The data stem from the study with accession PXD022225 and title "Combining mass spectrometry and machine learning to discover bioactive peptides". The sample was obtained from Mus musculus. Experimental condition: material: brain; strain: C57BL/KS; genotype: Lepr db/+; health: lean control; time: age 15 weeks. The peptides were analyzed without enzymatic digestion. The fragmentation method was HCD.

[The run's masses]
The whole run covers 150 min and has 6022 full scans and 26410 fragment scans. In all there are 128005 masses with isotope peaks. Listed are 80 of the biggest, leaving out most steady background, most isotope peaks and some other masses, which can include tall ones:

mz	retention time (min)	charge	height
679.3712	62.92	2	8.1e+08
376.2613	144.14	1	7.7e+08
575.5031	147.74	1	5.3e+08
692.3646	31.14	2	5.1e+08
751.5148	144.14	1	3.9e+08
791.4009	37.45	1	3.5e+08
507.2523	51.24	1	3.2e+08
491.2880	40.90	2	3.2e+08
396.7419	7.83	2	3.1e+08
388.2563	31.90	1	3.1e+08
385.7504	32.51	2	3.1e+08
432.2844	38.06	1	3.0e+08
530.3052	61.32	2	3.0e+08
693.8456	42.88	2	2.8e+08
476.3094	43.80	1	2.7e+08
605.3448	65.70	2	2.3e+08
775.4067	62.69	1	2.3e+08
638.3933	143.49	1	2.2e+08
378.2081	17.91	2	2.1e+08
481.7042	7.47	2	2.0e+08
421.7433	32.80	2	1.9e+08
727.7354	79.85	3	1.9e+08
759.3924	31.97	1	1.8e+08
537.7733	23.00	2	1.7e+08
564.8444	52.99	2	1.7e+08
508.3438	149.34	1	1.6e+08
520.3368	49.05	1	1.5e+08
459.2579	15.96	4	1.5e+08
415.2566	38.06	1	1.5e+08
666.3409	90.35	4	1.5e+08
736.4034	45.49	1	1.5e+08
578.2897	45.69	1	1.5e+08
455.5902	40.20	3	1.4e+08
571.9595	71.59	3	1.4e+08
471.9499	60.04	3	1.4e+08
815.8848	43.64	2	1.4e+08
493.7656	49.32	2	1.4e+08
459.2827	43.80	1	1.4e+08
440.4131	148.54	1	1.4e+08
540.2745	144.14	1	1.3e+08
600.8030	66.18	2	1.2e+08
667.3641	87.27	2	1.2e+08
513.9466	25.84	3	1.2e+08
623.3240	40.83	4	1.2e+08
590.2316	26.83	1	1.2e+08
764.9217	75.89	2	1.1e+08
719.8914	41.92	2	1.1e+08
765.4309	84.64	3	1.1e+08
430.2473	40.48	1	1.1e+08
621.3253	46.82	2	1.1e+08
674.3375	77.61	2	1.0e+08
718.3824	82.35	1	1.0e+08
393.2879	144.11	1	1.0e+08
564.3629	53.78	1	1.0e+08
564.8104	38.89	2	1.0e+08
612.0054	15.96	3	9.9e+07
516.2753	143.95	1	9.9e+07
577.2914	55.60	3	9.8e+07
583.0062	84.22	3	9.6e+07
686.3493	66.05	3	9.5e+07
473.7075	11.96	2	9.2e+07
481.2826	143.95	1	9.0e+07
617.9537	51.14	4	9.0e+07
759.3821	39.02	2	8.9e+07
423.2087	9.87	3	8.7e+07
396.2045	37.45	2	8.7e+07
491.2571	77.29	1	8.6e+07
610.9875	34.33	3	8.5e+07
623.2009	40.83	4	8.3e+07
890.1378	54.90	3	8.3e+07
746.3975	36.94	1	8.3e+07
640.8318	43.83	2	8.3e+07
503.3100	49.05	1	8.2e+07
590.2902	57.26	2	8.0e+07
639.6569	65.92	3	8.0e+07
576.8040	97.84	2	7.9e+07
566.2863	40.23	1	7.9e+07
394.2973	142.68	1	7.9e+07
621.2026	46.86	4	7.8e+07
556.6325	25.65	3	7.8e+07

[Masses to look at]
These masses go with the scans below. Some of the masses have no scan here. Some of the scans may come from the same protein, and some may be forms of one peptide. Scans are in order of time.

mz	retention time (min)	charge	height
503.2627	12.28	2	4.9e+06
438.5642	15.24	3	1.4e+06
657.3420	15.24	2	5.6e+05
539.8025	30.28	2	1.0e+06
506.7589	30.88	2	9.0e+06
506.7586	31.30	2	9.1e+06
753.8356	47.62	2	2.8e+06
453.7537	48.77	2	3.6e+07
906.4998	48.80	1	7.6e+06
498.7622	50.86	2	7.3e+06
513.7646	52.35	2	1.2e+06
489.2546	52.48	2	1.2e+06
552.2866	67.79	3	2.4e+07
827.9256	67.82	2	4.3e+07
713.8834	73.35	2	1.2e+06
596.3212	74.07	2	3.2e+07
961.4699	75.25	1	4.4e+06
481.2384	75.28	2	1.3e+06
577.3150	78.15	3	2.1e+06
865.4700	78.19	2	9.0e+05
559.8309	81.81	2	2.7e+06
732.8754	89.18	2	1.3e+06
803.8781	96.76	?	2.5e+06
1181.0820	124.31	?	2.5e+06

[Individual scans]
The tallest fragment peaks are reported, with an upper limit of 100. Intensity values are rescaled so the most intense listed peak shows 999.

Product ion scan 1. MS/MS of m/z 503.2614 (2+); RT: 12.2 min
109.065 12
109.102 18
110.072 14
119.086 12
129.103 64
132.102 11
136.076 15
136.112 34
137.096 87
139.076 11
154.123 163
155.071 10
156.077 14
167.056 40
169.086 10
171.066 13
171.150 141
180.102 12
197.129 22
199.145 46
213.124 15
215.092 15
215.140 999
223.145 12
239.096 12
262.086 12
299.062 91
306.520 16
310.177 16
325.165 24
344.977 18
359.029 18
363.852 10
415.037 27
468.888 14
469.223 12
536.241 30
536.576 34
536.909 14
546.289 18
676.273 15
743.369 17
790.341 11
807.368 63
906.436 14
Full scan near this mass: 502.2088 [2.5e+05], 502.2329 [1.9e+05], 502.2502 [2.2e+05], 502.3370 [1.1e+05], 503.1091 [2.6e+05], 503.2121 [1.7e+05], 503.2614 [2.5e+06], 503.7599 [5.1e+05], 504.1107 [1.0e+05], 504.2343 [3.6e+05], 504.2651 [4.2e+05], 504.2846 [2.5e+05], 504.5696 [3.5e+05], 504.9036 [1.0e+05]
First choice: VVNM(+15.99)KGNDI (0.75)
Matched peaks:
y1	132.102
y5	546.289
y7	807.368
y8	906.436
b2	199.145
y7-CH4SO	743.369
y7-NH3	790.341
a2	171.150

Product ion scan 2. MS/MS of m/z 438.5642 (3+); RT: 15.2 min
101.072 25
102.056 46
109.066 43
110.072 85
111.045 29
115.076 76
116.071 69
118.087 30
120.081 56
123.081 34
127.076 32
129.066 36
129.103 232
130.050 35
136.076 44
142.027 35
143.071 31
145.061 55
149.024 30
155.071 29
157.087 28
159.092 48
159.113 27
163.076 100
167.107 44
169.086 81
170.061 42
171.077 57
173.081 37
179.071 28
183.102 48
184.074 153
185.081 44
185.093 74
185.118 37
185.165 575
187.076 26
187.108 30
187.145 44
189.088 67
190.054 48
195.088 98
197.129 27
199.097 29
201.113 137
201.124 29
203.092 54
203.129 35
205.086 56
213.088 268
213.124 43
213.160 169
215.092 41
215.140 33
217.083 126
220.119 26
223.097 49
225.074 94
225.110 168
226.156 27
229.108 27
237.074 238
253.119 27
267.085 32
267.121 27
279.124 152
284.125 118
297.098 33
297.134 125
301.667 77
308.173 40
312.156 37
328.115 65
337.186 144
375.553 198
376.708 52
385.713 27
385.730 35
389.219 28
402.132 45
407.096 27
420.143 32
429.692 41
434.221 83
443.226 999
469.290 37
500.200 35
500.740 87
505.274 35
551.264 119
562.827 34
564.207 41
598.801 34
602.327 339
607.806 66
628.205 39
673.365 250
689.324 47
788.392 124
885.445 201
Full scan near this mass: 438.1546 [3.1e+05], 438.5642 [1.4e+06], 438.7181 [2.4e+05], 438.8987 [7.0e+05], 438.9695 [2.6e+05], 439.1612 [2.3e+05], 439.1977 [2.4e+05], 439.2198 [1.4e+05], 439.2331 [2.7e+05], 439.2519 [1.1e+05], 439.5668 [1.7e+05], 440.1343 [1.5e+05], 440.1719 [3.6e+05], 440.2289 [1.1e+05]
First choice: VLTDPDAPSRKD (0.99)
Matched peaks:
y4	505.274
y5	602.327
y5^2	301.667
y6	673.365
y6^2	337.186
y7	788.392
y8	885.445
y8^2	443.226
y9^2	500.740
y10^2	551.264
y11^2	607.806
b2	213.160
y3-NH3^2	201.113
y8-H2O^2	434.221
y11-H2O^2	598.801
a2	185.165
internal-PS	185.093
internal-LT-CO	187.145
internal-TD-CO	189.088
internal-LT-H2O	197.129
internal-DP	213.088
internal-LT	215.140
internal-TD	217.083
internal-PDA	284.125
internal-DPD	328.115
internal-PSRK	469.290

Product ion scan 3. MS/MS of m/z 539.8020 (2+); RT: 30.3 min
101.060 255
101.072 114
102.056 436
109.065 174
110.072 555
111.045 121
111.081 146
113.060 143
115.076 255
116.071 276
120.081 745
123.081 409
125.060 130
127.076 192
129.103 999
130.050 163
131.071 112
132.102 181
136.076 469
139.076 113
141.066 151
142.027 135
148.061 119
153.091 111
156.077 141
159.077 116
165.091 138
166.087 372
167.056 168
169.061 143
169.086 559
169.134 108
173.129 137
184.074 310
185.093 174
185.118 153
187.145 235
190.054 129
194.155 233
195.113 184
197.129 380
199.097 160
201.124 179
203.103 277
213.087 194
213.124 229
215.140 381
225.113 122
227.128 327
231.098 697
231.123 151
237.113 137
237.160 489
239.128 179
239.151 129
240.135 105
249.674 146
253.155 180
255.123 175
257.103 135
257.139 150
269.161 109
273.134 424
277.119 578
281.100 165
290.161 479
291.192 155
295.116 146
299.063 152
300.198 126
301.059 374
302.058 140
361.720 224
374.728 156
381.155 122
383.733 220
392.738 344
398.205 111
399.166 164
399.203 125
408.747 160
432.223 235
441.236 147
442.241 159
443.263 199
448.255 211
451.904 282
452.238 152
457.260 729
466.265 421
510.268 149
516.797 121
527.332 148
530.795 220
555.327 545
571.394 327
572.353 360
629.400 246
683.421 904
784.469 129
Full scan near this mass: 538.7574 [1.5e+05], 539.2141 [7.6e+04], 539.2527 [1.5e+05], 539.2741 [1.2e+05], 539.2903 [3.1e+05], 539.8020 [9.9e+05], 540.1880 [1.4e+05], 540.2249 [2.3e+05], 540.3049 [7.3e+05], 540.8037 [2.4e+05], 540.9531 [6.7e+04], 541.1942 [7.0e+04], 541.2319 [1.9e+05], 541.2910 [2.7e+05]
First choice: VRDALKTEF (0.98)
Matched peaks:
y1	166.087
b4	442.241
b5	555.327
b6	683.421
b7	784.469
b7^2	392.738
b8^2	457.260
y2-H2O	277.119
b2-NH3	239.151
b5-H2O^2	269.161
b7-H2O^2	383.733
b8-H2O^2	448.255
a5	527.332
precursor-H2O^2	530.795
Imm-E	102.056
Imm-F	120.081

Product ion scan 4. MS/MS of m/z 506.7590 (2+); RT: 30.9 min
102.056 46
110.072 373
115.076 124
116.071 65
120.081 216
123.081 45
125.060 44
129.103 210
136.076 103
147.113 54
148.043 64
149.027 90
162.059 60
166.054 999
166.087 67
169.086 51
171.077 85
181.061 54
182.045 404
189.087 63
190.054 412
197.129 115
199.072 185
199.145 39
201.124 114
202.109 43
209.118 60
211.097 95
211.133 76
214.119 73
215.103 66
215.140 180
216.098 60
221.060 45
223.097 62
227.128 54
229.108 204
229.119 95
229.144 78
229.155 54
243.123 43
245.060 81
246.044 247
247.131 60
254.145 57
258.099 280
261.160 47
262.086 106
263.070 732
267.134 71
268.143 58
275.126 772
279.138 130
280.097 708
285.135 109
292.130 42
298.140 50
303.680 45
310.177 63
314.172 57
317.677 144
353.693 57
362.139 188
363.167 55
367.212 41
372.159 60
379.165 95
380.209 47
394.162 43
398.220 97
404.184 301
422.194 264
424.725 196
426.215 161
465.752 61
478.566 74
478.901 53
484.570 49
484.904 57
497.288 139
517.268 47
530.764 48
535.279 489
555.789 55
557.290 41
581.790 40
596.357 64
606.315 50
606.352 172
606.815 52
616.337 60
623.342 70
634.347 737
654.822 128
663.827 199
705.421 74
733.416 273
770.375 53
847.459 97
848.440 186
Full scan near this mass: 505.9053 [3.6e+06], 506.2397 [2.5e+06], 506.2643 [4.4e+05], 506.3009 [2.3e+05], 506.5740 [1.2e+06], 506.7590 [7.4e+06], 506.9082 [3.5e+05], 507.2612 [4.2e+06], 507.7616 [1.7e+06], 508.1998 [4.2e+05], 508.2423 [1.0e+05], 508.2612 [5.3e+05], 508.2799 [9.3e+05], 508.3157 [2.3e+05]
First choice: HHFLVVNM(+15.99) (0.99)
Matched peaks:
y1	166.054
y2	280.097
y3	379.165
b2	275.126
b3	422.194
b4	535.279
b4^2	268.143
b5	634.347
b5^2	317.677
b6	733.416
b6^2	367.212
b7	847.459
y1-CH4SO	102.056
y1-H2O	148.043
y2-CH4SO	216.098
y2-H2O	262.086
y2-NH3	263.070
y3-NH3	362.139
b3-H2O	404.184
b4-H2O	517.268
b5-H2O	616.337
a2	247.131
a5	606.352
a6	705.421
internal-VV	199.145
internal-VN	214.119
internal-FL	261.160
internal-HF	285.135
internal-HFL	398.220
internal-HFLV	497.288
Imm-H	110.072
Imm-F	120.081

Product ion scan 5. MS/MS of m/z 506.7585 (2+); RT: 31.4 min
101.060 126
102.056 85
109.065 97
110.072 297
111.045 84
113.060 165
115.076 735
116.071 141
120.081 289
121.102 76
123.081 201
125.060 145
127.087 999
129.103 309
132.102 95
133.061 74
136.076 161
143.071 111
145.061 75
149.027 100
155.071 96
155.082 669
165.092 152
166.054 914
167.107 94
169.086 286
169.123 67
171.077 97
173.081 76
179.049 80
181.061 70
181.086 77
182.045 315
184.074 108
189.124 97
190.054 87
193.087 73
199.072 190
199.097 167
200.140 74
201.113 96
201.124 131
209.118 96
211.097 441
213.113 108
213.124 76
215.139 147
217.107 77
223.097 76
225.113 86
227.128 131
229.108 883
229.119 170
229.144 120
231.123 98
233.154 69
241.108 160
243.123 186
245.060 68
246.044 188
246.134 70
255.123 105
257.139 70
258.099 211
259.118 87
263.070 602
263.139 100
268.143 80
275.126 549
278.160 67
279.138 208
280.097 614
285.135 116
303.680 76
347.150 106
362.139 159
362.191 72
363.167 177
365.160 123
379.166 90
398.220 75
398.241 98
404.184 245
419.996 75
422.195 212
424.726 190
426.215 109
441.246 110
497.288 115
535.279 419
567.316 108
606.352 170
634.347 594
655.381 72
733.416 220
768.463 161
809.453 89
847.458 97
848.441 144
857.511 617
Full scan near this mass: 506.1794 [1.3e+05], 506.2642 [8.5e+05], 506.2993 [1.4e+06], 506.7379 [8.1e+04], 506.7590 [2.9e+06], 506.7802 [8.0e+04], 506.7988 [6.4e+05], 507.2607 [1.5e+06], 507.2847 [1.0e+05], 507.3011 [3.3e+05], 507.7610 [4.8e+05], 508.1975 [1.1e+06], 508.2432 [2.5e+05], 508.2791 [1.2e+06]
The same precursor as scan 4. Recurring here: scan 4's b4, b4^2, b5, b6, b7, y1, y2 and y3.
First choice: HHFLVVNM(+15.99) (0.99)
Matched peaks:
y1	166.054
y2	280.097
y3	379.166
b2	275.126
b3	422.195
b4	535.279
b4^2	268.143
b5	634.347
b6	733.416
b7	847.458
y1-CH4SO	102.056
y2-NH3	263.070
y3-NH3	362.139
b3-H2O	404.184
a5	606.352
internal-HFL	398.220
internal-HFLV	497.288
Imm-H	110.072
Imm-F	120.081

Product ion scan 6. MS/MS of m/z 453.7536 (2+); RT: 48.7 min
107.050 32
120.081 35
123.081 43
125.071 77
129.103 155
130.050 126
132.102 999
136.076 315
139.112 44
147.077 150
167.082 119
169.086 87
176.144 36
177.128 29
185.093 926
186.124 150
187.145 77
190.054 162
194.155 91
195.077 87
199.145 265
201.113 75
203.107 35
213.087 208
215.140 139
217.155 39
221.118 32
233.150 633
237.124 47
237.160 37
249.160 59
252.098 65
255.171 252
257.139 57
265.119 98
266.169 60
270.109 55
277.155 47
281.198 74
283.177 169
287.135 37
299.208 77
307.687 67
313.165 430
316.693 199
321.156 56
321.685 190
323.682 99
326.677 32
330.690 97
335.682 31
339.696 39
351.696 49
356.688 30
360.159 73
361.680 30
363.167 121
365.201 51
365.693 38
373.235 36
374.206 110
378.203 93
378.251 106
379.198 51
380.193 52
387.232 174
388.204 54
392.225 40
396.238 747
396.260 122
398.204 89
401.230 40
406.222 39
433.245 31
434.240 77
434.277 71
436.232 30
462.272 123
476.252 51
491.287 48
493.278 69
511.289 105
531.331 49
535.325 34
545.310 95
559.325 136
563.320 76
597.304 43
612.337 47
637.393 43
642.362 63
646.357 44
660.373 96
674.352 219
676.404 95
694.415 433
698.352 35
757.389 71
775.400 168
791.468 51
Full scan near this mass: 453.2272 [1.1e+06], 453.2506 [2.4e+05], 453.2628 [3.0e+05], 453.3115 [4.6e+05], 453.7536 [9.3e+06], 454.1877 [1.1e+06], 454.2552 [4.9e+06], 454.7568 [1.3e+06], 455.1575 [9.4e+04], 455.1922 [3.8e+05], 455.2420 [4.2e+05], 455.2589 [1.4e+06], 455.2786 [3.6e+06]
First choice: DPGKLYTL (0.99)
Matched peaks:
y1	132.102
y2	233.150
y5	637.393
y6	694.415
y7	791.468
y7^2	396.238
b2	213.087
b3	270.109
b4	398.204
b5	511.289
b6	674.352
b7	775.400
b7^2	388.204
y2-H2O	215.140
y3-H2O	378.203
y4-H2O	491.287
y6-H2O	676.404
y7-H2O^2	387.232
b2-H2O	195.077
b3-H2O	252.098
b4-H2O	380.193
b5-H2O	493.278
b7-H2O	757.389
b7-H2O^2	379.198
a2	185.093
a6	646.357
internal-GK	186.124
internal-YT-CO	237.124
internal-LY-CO	249.160
internal-YT	265.119
internal-LY	277.155
internal-PGK	283.177
internal-GKL	299.208
internal-PGKL	396.260
internal-GKLY	462.272
internal-PGKLY	559.325
internal-PGKLYT	660.373
Imm-Y	136.076

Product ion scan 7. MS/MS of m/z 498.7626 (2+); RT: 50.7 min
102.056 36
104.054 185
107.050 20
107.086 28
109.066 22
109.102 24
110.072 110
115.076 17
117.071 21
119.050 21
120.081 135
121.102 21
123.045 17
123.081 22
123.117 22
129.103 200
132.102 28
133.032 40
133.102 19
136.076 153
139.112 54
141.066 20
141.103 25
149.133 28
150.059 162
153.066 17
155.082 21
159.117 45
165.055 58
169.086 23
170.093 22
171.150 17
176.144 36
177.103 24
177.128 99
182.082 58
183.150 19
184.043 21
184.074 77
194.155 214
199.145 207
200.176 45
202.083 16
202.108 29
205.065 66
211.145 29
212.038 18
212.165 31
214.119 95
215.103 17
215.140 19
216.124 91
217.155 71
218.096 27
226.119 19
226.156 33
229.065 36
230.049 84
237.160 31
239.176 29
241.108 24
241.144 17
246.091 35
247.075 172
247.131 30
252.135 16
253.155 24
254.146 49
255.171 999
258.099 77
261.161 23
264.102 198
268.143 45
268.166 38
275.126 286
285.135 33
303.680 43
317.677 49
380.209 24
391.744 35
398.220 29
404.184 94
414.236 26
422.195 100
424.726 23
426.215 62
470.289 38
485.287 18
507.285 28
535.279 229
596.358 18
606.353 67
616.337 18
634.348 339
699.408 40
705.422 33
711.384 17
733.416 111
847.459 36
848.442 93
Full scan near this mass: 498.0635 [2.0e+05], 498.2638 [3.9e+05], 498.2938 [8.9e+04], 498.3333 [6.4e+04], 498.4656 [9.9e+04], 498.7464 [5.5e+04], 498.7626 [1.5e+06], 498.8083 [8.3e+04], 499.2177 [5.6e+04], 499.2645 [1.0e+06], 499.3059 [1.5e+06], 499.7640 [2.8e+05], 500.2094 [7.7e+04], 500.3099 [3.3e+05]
Relative to scan 5, the neutral mass is about 15.99 Da lighter. The peaks in common include scan 5's b2, b3, b4, b4^2, b5, b6 and b7. Shifted by that mass: scan 5's y1 to 150.059, y2 to 264.102.
First choice: HHFLVVNM (0.99)
Matched peaks:
y1	150.059
y2	264.102
b2	275.126
b3	422.195
b4	535.279
b4^2	268.143
b5	634.348
b5^2	317.677
b6	733.416
b7	847.459
y2-H2O	246.091
y2-NH3	247.075
b3-H2O	404.184
b5-H2O	616.337
a2	247.131
a4	507.285
a5	606.353
a6	705.422
internal-HFL	398.220
Imm-M	104.054
Imm-H	110.072
Imm-F	120.081

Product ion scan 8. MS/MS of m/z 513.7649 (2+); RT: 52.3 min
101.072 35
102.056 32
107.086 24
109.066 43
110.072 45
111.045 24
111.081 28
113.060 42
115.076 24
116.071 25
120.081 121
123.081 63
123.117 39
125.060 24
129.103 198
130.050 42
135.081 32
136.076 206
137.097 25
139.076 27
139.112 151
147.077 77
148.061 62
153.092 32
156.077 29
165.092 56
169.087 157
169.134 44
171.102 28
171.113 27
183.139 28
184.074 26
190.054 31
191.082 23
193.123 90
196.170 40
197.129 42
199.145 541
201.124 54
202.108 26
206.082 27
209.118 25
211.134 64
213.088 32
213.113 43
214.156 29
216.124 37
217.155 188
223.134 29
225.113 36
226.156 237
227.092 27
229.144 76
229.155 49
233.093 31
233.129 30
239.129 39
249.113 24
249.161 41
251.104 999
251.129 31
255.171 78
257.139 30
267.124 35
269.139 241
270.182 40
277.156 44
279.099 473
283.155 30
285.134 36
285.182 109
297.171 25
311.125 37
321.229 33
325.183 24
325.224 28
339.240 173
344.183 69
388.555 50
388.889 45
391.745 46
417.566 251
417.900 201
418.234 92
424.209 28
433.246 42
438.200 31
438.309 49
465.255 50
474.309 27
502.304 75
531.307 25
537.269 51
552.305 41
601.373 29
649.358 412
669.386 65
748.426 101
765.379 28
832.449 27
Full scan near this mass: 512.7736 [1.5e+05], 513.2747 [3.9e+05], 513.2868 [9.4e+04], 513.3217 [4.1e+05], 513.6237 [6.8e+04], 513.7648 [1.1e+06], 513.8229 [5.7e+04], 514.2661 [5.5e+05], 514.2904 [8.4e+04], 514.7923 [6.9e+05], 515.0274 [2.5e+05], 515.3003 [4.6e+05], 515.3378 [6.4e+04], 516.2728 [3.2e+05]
First choice: DYVPKLYE (0.99)
Matched peaks:
y1	148.061
y2	311.125
y3	424.209
y4	552.305
y5	649.358
y5^2	325.183
y6	748.426
b2	279.099
y1-H2O	130.050
a2	251.104
internal-VPK	325.224
internal-PKL	339.240
internal-VPKL	438.309
internal-PKLY	502.304
Imm-E	102.056
Imm-Y	136.076

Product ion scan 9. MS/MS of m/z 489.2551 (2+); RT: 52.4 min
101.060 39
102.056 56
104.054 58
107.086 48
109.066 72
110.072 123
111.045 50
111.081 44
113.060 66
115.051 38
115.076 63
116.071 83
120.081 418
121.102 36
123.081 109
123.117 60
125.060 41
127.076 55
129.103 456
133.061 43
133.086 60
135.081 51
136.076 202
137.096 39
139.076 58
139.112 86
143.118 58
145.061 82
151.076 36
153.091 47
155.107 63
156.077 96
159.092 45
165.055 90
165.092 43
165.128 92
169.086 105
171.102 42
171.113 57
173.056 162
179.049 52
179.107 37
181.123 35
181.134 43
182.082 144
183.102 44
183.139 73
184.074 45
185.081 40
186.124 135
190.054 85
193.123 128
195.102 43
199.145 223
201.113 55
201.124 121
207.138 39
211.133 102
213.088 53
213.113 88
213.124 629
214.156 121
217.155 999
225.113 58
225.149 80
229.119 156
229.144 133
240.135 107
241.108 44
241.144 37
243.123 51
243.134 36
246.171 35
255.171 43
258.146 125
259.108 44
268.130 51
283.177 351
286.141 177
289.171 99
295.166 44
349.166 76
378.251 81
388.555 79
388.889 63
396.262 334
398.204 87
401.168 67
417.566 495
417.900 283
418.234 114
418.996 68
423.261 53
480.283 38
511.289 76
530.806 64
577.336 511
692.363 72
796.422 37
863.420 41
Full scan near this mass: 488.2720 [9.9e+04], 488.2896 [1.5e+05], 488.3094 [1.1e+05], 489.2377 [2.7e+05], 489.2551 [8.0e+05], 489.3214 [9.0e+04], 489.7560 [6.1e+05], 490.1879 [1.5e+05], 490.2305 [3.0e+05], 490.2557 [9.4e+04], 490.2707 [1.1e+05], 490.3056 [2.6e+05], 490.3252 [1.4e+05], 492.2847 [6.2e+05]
First choice: DGLDPGKLY (0.99)
Matched peaks:
y1	182.082
y2	295.166
y3	423.261
y4	480.283
y5	577.336
y5^2	289.171
y6	692.363
b2	173.056
b3	286.141
b4	401.168
b8	796.422
b3-H2O	268.130
a2	145.061
a3	258.146
Imm-Y	136.076

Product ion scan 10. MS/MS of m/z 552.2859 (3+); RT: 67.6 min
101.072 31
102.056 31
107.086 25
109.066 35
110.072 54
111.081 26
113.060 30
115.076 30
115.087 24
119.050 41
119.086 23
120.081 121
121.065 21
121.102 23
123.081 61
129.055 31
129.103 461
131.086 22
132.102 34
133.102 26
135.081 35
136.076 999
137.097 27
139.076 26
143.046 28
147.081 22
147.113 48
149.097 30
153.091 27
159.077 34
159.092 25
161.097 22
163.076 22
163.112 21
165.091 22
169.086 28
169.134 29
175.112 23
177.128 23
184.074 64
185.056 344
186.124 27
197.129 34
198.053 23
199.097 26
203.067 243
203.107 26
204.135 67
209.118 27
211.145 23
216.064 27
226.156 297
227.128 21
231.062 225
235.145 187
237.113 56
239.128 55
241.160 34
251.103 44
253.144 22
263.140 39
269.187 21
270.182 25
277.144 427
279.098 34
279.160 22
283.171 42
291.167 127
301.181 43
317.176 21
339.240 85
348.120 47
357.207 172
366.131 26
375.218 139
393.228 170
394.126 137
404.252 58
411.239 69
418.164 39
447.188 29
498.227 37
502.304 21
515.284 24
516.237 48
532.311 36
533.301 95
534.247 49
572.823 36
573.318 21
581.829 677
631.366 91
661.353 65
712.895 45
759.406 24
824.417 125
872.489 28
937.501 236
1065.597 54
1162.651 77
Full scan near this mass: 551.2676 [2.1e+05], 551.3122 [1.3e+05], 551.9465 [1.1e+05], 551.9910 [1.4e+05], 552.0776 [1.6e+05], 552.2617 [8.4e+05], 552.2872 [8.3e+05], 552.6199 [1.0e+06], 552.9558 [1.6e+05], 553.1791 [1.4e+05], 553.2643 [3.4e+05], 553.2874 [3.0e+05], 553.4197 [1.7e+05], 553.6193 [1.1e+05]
First choice: DDYVPKLYEQLSGK (0.99)
Matched peaks:
y1	147.113
y2	204.135
y3	291.167
y4	404.252
y5	532.311
y6	661.353
y7	824.417
y8	937.501
y9	1065.597
y9^2	533.301
y10	1162.651
y10^2	581.829
y11^2	631.366
y12^2	712.895
b2	231.062
b3	394.126
y1-H2O	129.103
y2-H2O	186.124
y5-NH3	515.284
y10-H2O^2	572.823
y10-NH3^2	573.318
a2	203.067
a3	366.131
internal-VP-CO	169.134
internal-VP	197.129
internal-PK	226.156
internal-YV-CO	235.145
internal-DY-CO	251.103
internal-YV	263.140
internal-DY	279.098
internal-PKL	339.240
internal-PKLY	502.304
internal-PKLYEQ	759.406
Imm-Q	101.072
Imm-E	102.056
Imm-Y	136.076

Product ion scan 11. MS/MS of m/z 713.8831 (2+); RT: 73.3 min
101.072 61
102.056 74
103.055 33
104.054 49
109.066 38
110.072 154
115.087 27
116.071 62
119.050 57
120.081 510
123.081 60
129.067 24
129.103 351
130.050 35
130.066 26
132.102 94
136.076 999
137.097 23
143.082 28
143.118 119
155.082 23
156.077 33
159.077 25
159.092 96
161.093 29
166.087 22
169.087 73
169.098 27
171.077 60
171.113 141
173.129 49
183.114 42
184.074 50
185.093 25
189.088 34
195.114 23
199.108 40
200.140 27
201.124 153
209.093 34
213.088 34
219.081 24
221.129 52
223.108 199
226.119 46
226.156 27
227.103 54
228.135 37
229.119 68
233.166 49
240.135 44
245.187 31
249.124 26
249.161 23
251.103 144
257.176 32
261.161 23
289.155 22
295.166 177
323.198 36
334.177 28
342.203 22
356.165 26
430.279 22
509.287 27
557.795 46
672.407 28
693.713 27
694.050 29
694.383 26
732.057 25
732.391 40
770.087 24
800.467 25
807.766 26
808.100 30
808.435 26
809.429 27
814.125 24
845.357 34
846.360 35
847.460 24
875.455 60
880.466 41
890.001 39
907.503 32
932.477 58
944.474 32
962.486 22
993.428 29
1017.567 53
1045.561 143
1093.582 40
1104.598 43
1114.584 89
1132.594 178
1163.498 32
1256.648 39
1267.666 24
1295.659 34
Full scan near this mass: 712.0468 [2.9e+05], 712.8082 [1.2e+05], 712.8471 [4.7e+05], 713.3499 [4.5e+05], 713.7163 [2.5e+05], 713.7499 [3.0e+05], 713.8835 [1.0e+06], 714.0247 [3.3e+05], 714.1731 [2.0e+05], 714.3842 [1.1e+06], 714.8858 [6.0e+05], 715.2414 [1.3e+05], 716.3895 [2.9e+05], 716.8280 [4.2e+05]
First choice: VAYWRQAGLSYI (0.99)
Matched peaks:
y1	132.102
y2	295.166
y8	907.503
y9	1093.582
y10	1256.648
b2	171.113
b3	334.177
b7	875.455
b8	932.477
b9	1045.561
b10	1132.594
b11	1295.659
b10-H2O	1114.584
b10-H2O^2	557.795
a2	143.118
a7	847.460
a9	1017.567
a10	1104.598
a11	1267.666
Imm-Q	101.072
Imm-Y	136.076
Imm-W	159.092

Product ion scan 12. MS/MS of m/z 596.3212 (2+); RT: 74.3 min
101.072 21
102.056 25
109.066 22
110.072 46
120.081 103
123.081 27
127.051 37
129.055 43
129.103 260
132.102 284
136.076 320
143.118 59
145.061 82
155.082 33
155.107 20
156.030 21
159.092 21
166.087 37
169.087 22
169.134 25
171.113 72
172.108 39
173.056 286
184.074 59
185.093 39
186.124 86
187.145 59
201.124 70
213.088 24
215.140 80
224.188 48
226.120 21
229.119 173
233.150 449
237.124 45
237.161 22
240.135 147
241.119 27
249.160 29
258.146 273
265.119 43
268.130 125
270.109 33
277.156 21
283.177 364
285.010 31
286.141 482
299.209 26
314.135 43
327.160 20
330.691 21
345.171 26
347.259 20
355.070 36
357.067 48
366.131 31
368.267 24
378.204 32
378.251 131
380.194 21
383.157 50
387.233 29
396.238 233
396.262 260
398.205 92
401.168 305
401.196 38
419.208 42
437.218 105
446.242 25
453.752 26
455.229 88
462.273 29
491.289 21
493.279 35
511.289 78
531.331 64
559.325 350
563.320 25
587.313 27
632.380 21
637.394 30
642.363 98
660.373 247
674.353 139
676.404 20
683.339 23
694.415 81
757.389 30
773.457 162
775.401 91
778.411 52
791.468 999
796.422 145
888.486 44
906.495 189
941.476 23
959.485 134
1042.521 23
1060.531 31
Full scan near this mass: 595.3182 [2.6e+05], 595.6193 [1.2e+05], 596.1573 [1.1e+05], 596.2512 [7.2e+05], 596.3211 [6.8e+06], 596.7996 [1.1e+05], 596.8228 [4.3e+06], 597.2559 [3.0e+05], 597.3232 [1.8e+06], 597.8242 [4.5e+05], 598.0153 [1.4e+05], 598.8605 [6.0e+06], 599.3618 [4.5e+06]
Relative to scan 9, this peptide measures about 214.13 Da heavier. Recurring here: that scan's b2, b3, b4 and b8. Shifted by that mass, divided by the ion's charge: scan 9's y3 to 637.394 (y5 here), y4 to 694.415 (y6 here), y5 to 791.468 (y7 here), y5^2 to 396.238 (y7^2 here), y6 to 906.495 (y8 here).
First choice: DGLDPGKLYTL (0.99)
Matched peaks:
y1	132.102
y2	233.150
y5	637.394
y6	694.415
y7	791.468
y7^2	396.238
y8	906.495
y8^2	453.752
b2	173.056
b3	286.141
b4	401.168
b7	683.339
b8	796.422
b9	959.485
b10	1060.531
y2-H2O	215.140
y3-H2O	378.204
y4-H2O	491.289
y6-H2O	676.404
y7-H2O	773.457
y7-H2O^2	387.233
y8-H2O	888.486
b3-H2O	268.130
b4-H2O	383.157
b8-H2O	778.411
b9-H2O	941.476
b10-H2O	1042.521
a2	145.061
a3	258.146
precursor-H2O^2	587.313
internal-GL-CO	143.118
internal-PG	155.082
internal-GL	171.113
internal-DP-CO	185.093
internal-GK	186.124
internal-LD-CO	201.124
internal-DP	213.088
internal-LD	229.119
internal-YT-CO	237.124
internal-LY-CO	249.160
internal-YT	265.119
internal-DPG	270.109
internal-LY	277.156
internal-PGK	283.177
internal-GKL	299.209
internal-PGKL	396.262
internal-DPGK	398.205
internal-GKLY	462.273
internal-PGKLY	559.325
internal-PGKLYT	660.373
Imm-Y	136.076

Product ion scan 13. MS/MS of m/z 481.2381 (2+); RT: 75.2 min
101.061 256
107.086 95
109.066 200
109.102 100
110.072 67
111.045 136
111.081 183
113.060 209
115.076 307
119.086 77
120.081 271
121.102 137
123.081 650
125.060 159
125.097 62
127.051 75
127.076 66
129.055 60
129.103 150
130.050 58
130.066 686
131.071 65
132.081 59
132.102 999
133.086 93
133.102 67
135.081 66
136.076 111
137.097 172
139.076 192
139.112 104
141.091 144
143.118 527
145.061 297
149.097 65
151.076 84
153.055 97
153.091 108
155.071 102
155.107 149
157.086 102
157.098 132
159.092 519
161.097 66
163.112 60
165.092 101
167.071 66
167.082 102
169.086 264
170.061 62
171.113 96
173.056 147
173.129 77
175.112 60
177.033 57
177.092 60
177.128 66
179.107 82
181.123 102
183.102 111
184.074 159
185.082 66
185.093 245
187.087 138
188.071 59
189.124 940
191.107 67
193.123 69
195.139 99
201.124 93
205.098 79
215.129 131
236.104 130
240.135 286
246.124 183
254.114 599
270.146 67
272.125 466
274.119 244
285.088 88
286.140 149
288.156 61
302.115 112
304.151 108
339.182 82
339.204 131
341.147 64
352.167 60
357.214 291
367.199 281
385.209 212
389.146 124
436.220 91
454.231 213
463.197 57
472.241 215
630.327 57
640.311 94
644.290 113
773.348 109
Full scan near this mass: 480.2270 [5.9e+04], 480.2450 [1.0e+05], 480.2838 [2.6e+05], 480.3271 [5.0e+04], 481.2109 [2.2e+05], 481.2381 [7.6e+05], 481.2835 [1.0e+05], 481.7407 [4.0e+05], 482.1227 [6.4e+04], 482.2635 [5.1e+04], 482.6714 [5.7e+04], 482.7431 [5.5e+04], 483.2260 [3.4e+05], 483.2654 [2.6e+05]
First choice: PSSISWDGL (0.99)
Matched peaks:
y1	132.102
y2	189.124
y3	304.151
b2	185.093
b3	272.125
b4	385.209
b5	472.241
b7	773.348
y2-H2O	171.113
y3-H2O	286.140
b2-H2O	167.082
b3-H2O	254.114
b4-H2O	367.199
b5-H2O	454.231
b6-H2O	640.311
a2	157.098
a4	357.214
internal-SSI-H2O	270.146
internal-SSI	288.156
internal-SWD	389.146
Imm-W	159.092

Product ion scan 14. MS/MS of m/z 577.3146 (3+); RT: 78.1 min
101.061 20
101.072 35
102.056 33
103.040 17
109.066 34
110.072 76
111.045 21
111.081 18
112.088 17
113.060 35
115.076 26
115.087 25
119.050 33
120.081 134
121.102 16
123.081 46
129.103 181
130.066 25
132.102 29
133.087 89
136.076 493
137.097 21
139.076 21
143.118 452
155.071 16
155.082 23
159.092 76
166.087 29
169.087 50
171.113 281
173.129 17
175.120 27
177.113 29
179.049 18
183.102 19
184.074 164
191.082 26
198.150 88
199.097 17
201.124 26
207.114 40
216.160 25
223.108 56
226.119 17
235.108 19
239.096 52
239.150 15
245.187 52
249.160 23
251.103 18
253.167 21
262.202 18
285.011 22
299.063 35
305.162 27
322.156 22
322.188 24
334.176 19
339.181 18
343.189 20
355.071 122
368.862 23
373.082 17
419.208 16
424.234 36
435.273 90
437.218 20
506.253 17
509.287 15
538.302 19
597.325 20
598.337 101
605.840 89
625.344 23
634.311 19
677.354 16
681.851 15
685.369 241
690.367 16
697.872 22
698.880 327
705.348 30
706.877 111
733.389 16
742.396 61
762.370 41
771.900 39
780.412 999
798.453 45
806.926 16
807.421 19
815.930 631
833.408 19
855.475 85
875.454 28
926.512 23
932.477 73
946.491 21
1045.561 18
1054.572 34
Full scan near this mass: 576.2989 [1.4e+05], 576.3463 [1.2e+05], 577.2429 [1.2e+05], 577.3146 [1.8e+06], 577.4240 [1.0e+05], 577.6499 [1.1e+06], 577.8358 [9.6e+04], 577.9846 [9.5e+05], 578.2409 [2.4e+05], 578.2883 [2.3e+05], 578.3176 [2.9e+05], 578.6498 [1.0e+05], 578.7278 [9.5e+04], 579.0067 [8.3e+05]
Relative to scan 11, the neutral mass is about 303.17 Da heavier. Recurring here: that scan's b2, b3, b7, b8 and b9. Shifted by that mass: that scan's y1 to 435.273 (y3 here), y2 to 598.337 (y4 here).
First choice: VAYWRQAGLSYIRF (0.99)
Matched peaks:
y1	166.087
y2	322.188
y3	435.273
y4	598.337
y5	685.369
y5^2	343.189
y6	798.453
y7	855.475
y8	926.512
y9	1054.572
y10^2	605.840
y11^2	698.880
y12^2	780.412
y13^2	815.930
b2	171.113
b3	334.176
b7	875.454
b8	932.477
b9	1045.561
y2-NH3	305.162
y10-NH3^2	597.325
y11-NH3^2	690.367
y12-NH3^2	771.900
y13-H2O^2	806.926
y13-NH3^2	807.421
a2	143.118
internal-LS-CO	173.129
internal-LS	201.124
internal-AY-CO	207.114
internal-SY-CO	223.108
internal-AY	235.108
internal-SY	251.103
internal-YWR	506.253
internal-YWRQ	634.311
Imm-Q	101.072
Imm-R-NH3	112.088
Imm-F	120.081
Imm-Y	136.076
Imm-W	159.092

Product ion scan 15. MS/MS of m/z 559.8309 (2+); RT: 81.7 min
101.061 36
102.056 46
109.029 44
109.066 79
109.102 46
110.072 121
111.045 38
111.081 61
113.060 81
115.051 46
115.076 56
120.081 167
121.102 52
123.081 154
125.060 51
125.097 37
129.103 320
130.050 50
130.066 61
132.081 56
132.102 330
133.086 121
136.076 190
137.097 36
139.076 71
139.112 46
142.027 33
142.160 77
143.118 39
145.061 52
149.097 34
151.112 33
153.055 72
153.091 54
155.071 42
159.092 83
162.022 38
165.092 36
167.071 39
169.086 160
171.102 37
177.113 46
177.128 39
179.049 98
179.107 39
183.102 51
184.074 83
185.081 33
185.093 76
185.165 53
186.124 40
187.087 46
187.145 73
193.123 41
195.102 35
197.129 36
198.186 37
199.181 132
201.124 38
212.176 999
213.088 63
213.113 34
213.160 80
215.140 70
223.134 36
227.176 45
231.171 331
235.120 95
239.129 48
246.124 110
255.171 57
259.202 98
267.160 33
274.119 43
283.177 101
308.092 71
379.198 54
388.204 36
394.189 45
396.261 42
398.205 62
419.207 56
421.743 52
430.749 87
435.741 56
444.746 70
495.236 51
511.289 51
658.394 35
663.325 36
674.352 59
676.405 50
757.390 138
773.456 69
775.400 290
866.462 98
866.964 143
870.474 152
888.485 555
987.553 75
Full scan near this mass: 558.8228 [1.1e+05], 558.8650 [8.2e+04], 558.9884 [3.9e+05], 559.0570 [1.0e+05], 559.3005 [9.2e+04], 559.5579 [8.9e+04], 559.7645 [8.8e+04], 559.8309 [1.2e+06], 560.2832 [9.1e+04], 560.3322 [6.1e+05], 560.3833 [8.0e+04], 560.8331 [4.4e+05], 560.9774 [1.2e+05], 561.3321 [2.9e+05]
Against scan 6, this peptide measures about 212.15 Da heavier. Recurring here: that scan's b2, b4, b5, b6, b7, b7^2 and y1.
First choice: DPGKLYTLVL (0.95)
Matched peaks:
y1	132.102
y2	231.171
b2	213.088
b4	398.205
b5	511.289
b6	674.352
b7	775.400
b7^2	388.204
b8	888.485
b8^2	444.746
b9	987.553
y2-H2O	213.160
b7-H2O	757.390
b7-H2O^2	379.198
b8-H2O	870.474
b8-H2O^2	435.741
a2	185.093
internal-PGK	283.177
internal-PGKL	396.261
Imm-Y	136.076

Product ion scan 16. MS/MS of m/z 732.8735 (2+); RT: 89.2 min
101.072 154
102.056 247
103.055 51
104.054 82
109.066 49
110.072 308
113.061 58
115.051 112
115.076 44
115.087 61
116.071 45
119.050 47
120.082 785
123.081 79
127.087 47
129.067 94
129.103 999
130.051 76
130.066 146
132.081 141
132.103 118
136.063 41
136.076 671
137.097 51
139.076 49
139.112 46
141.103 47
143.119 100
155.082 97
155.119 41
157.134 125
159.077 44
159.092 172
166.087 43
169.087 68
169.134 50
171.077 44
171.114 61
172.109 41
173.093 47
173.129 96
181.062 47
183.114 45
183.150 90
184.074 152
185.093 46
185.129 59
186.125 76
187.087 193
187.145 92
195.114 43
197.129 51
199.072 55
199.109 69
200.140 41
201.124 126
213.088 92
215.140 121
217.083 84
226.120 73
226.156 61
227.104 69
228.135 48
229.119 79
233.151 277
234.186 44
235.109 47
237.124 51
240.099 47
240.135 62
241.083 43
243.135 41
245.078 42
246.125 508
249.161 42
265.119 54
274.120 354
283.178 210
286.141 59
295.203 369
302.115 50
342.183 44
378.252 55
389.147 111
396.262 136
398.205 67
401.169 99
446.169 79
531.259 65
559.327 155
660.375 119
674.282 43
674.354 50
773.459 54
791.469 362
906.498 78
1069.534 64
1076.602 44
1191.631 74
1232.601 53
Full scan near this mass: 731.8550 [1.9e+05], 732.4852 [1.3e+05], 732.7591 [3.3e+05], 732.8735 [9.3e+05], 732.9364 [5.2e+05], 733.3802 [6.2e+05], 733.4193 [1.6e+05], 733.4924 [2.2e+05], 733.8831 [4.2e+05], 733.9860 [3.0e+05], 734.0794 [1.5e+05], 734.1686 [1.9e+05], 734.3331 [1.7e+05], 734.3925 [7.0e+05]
Compared with scan 12, this peptide measures about 273.10 Da heavier. The peaks in common include that scan's y1, y2, y7 and y8. Shifted by that mass: scan 12's b2 to 446.169 (b4 here), b4 to 674.282 (b6 here), b8 to 1069.534 (b10 here), b9 to 1232.601 (b11 here).
First choice: SWDGLDPGKLYTL (0.90)
Matched peaks:
y1	132.103
y2	233.151
y7	791.469
y8	906.498
y10	1076.602
y11	1191.631
b2	274.120
b3	389.147
b4	446.169
b6	674.282
b10	1069.534
b11	1232.601
y2-H2O	215.140
y7-H2O	773.459
a2	246.125
internal-PGK	283.178
internal-DGL	286.141
internal-PGKL	396.262
internal-DPGK	398.205
internal-DGLD	401.169
internal-PGKLY	559.327
internal-PGKLYT	660.375
Imm-Y	136.076
Imm-W	159.092

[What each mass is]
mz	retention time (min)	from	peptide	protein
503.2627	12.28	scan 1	VVNM(+15.99)KGNDI (uncertain)	Pebp1 (or a close relative), if the peptide is right
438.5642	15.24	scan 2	VLTDPDAPSRKD	Pebp1
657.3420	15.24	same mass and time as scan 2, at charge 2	VLTDPDAPSRKD	Pebp1
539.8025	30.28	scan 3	VRDALKTEF	Atp5f1e
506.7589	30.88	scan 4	HHFLVVNM(+15.99)	Pebp1 (or a close relative)
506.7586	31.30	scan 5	HHFLVVNM(+15.99)	Pebp1 (or a close relative)
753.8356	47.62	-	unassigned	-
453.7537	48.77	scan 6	DPGKLYTL	Pebp1 (or a close relative)
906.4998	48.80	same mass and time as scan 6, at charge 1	DPGKLYTL	Pebp1 (or a close relative)
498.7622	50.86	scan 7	HHFLVVNM	Pebp1 (or a close relative)
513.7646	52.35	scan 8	DYVPKLYE	Pebp1
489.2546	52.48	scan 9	DGLDPGKLY	Pebp1 (or a close relative)
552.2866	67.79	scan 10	DDYVPKLYEQLSGK	Pebp1
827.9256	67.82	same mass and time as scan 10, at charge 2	DDYVPKLYEQLSGK	Pebp1
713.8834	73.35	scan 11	VAYWRQAGLSYI	Atp5f1e
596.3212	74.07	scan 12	DGLDPGKLYTL	Pebp1 (or a close relative)
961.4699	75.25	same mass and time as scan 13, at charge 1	PSSISWDGL	Pebp1
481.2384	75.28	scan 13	PSSISWDGL	Pebp1
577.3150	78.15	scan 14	VAYWRQAGLSYIRF	Atp5f1e
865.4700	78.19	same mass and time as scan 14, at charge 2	VAYWRQAGLSYIRF	Atp5f1e
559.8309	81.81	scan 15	DPGKLYTLVL	Pebp1
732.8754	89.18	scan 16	SWDGLDPGKLYTL	Pebp1 (or a close relative)
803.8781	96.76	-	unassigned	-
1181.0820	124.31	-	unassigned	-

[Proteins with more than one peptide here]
- Scans 2, 4, 5, 6, 7, 8, 9, 10, 12, 13, 15 and 16: 10 peptides of Phosphatidylethanolamine-binding protein 1 (Pebp1, P70296). These scans cover residues 50-78, 85-92 and 174-187 of its 187 residues. 5 of the peptides could also come from a close relative. Scan 1 may belong here too.
- Scans 3, 11 and 14: 3 peptides of ATP synthase F(1) complex subunit epsilon, mitochondrial (Atp5f1e, P56382). These scans cover residues 2-15 and 23-31 of its 52 residues.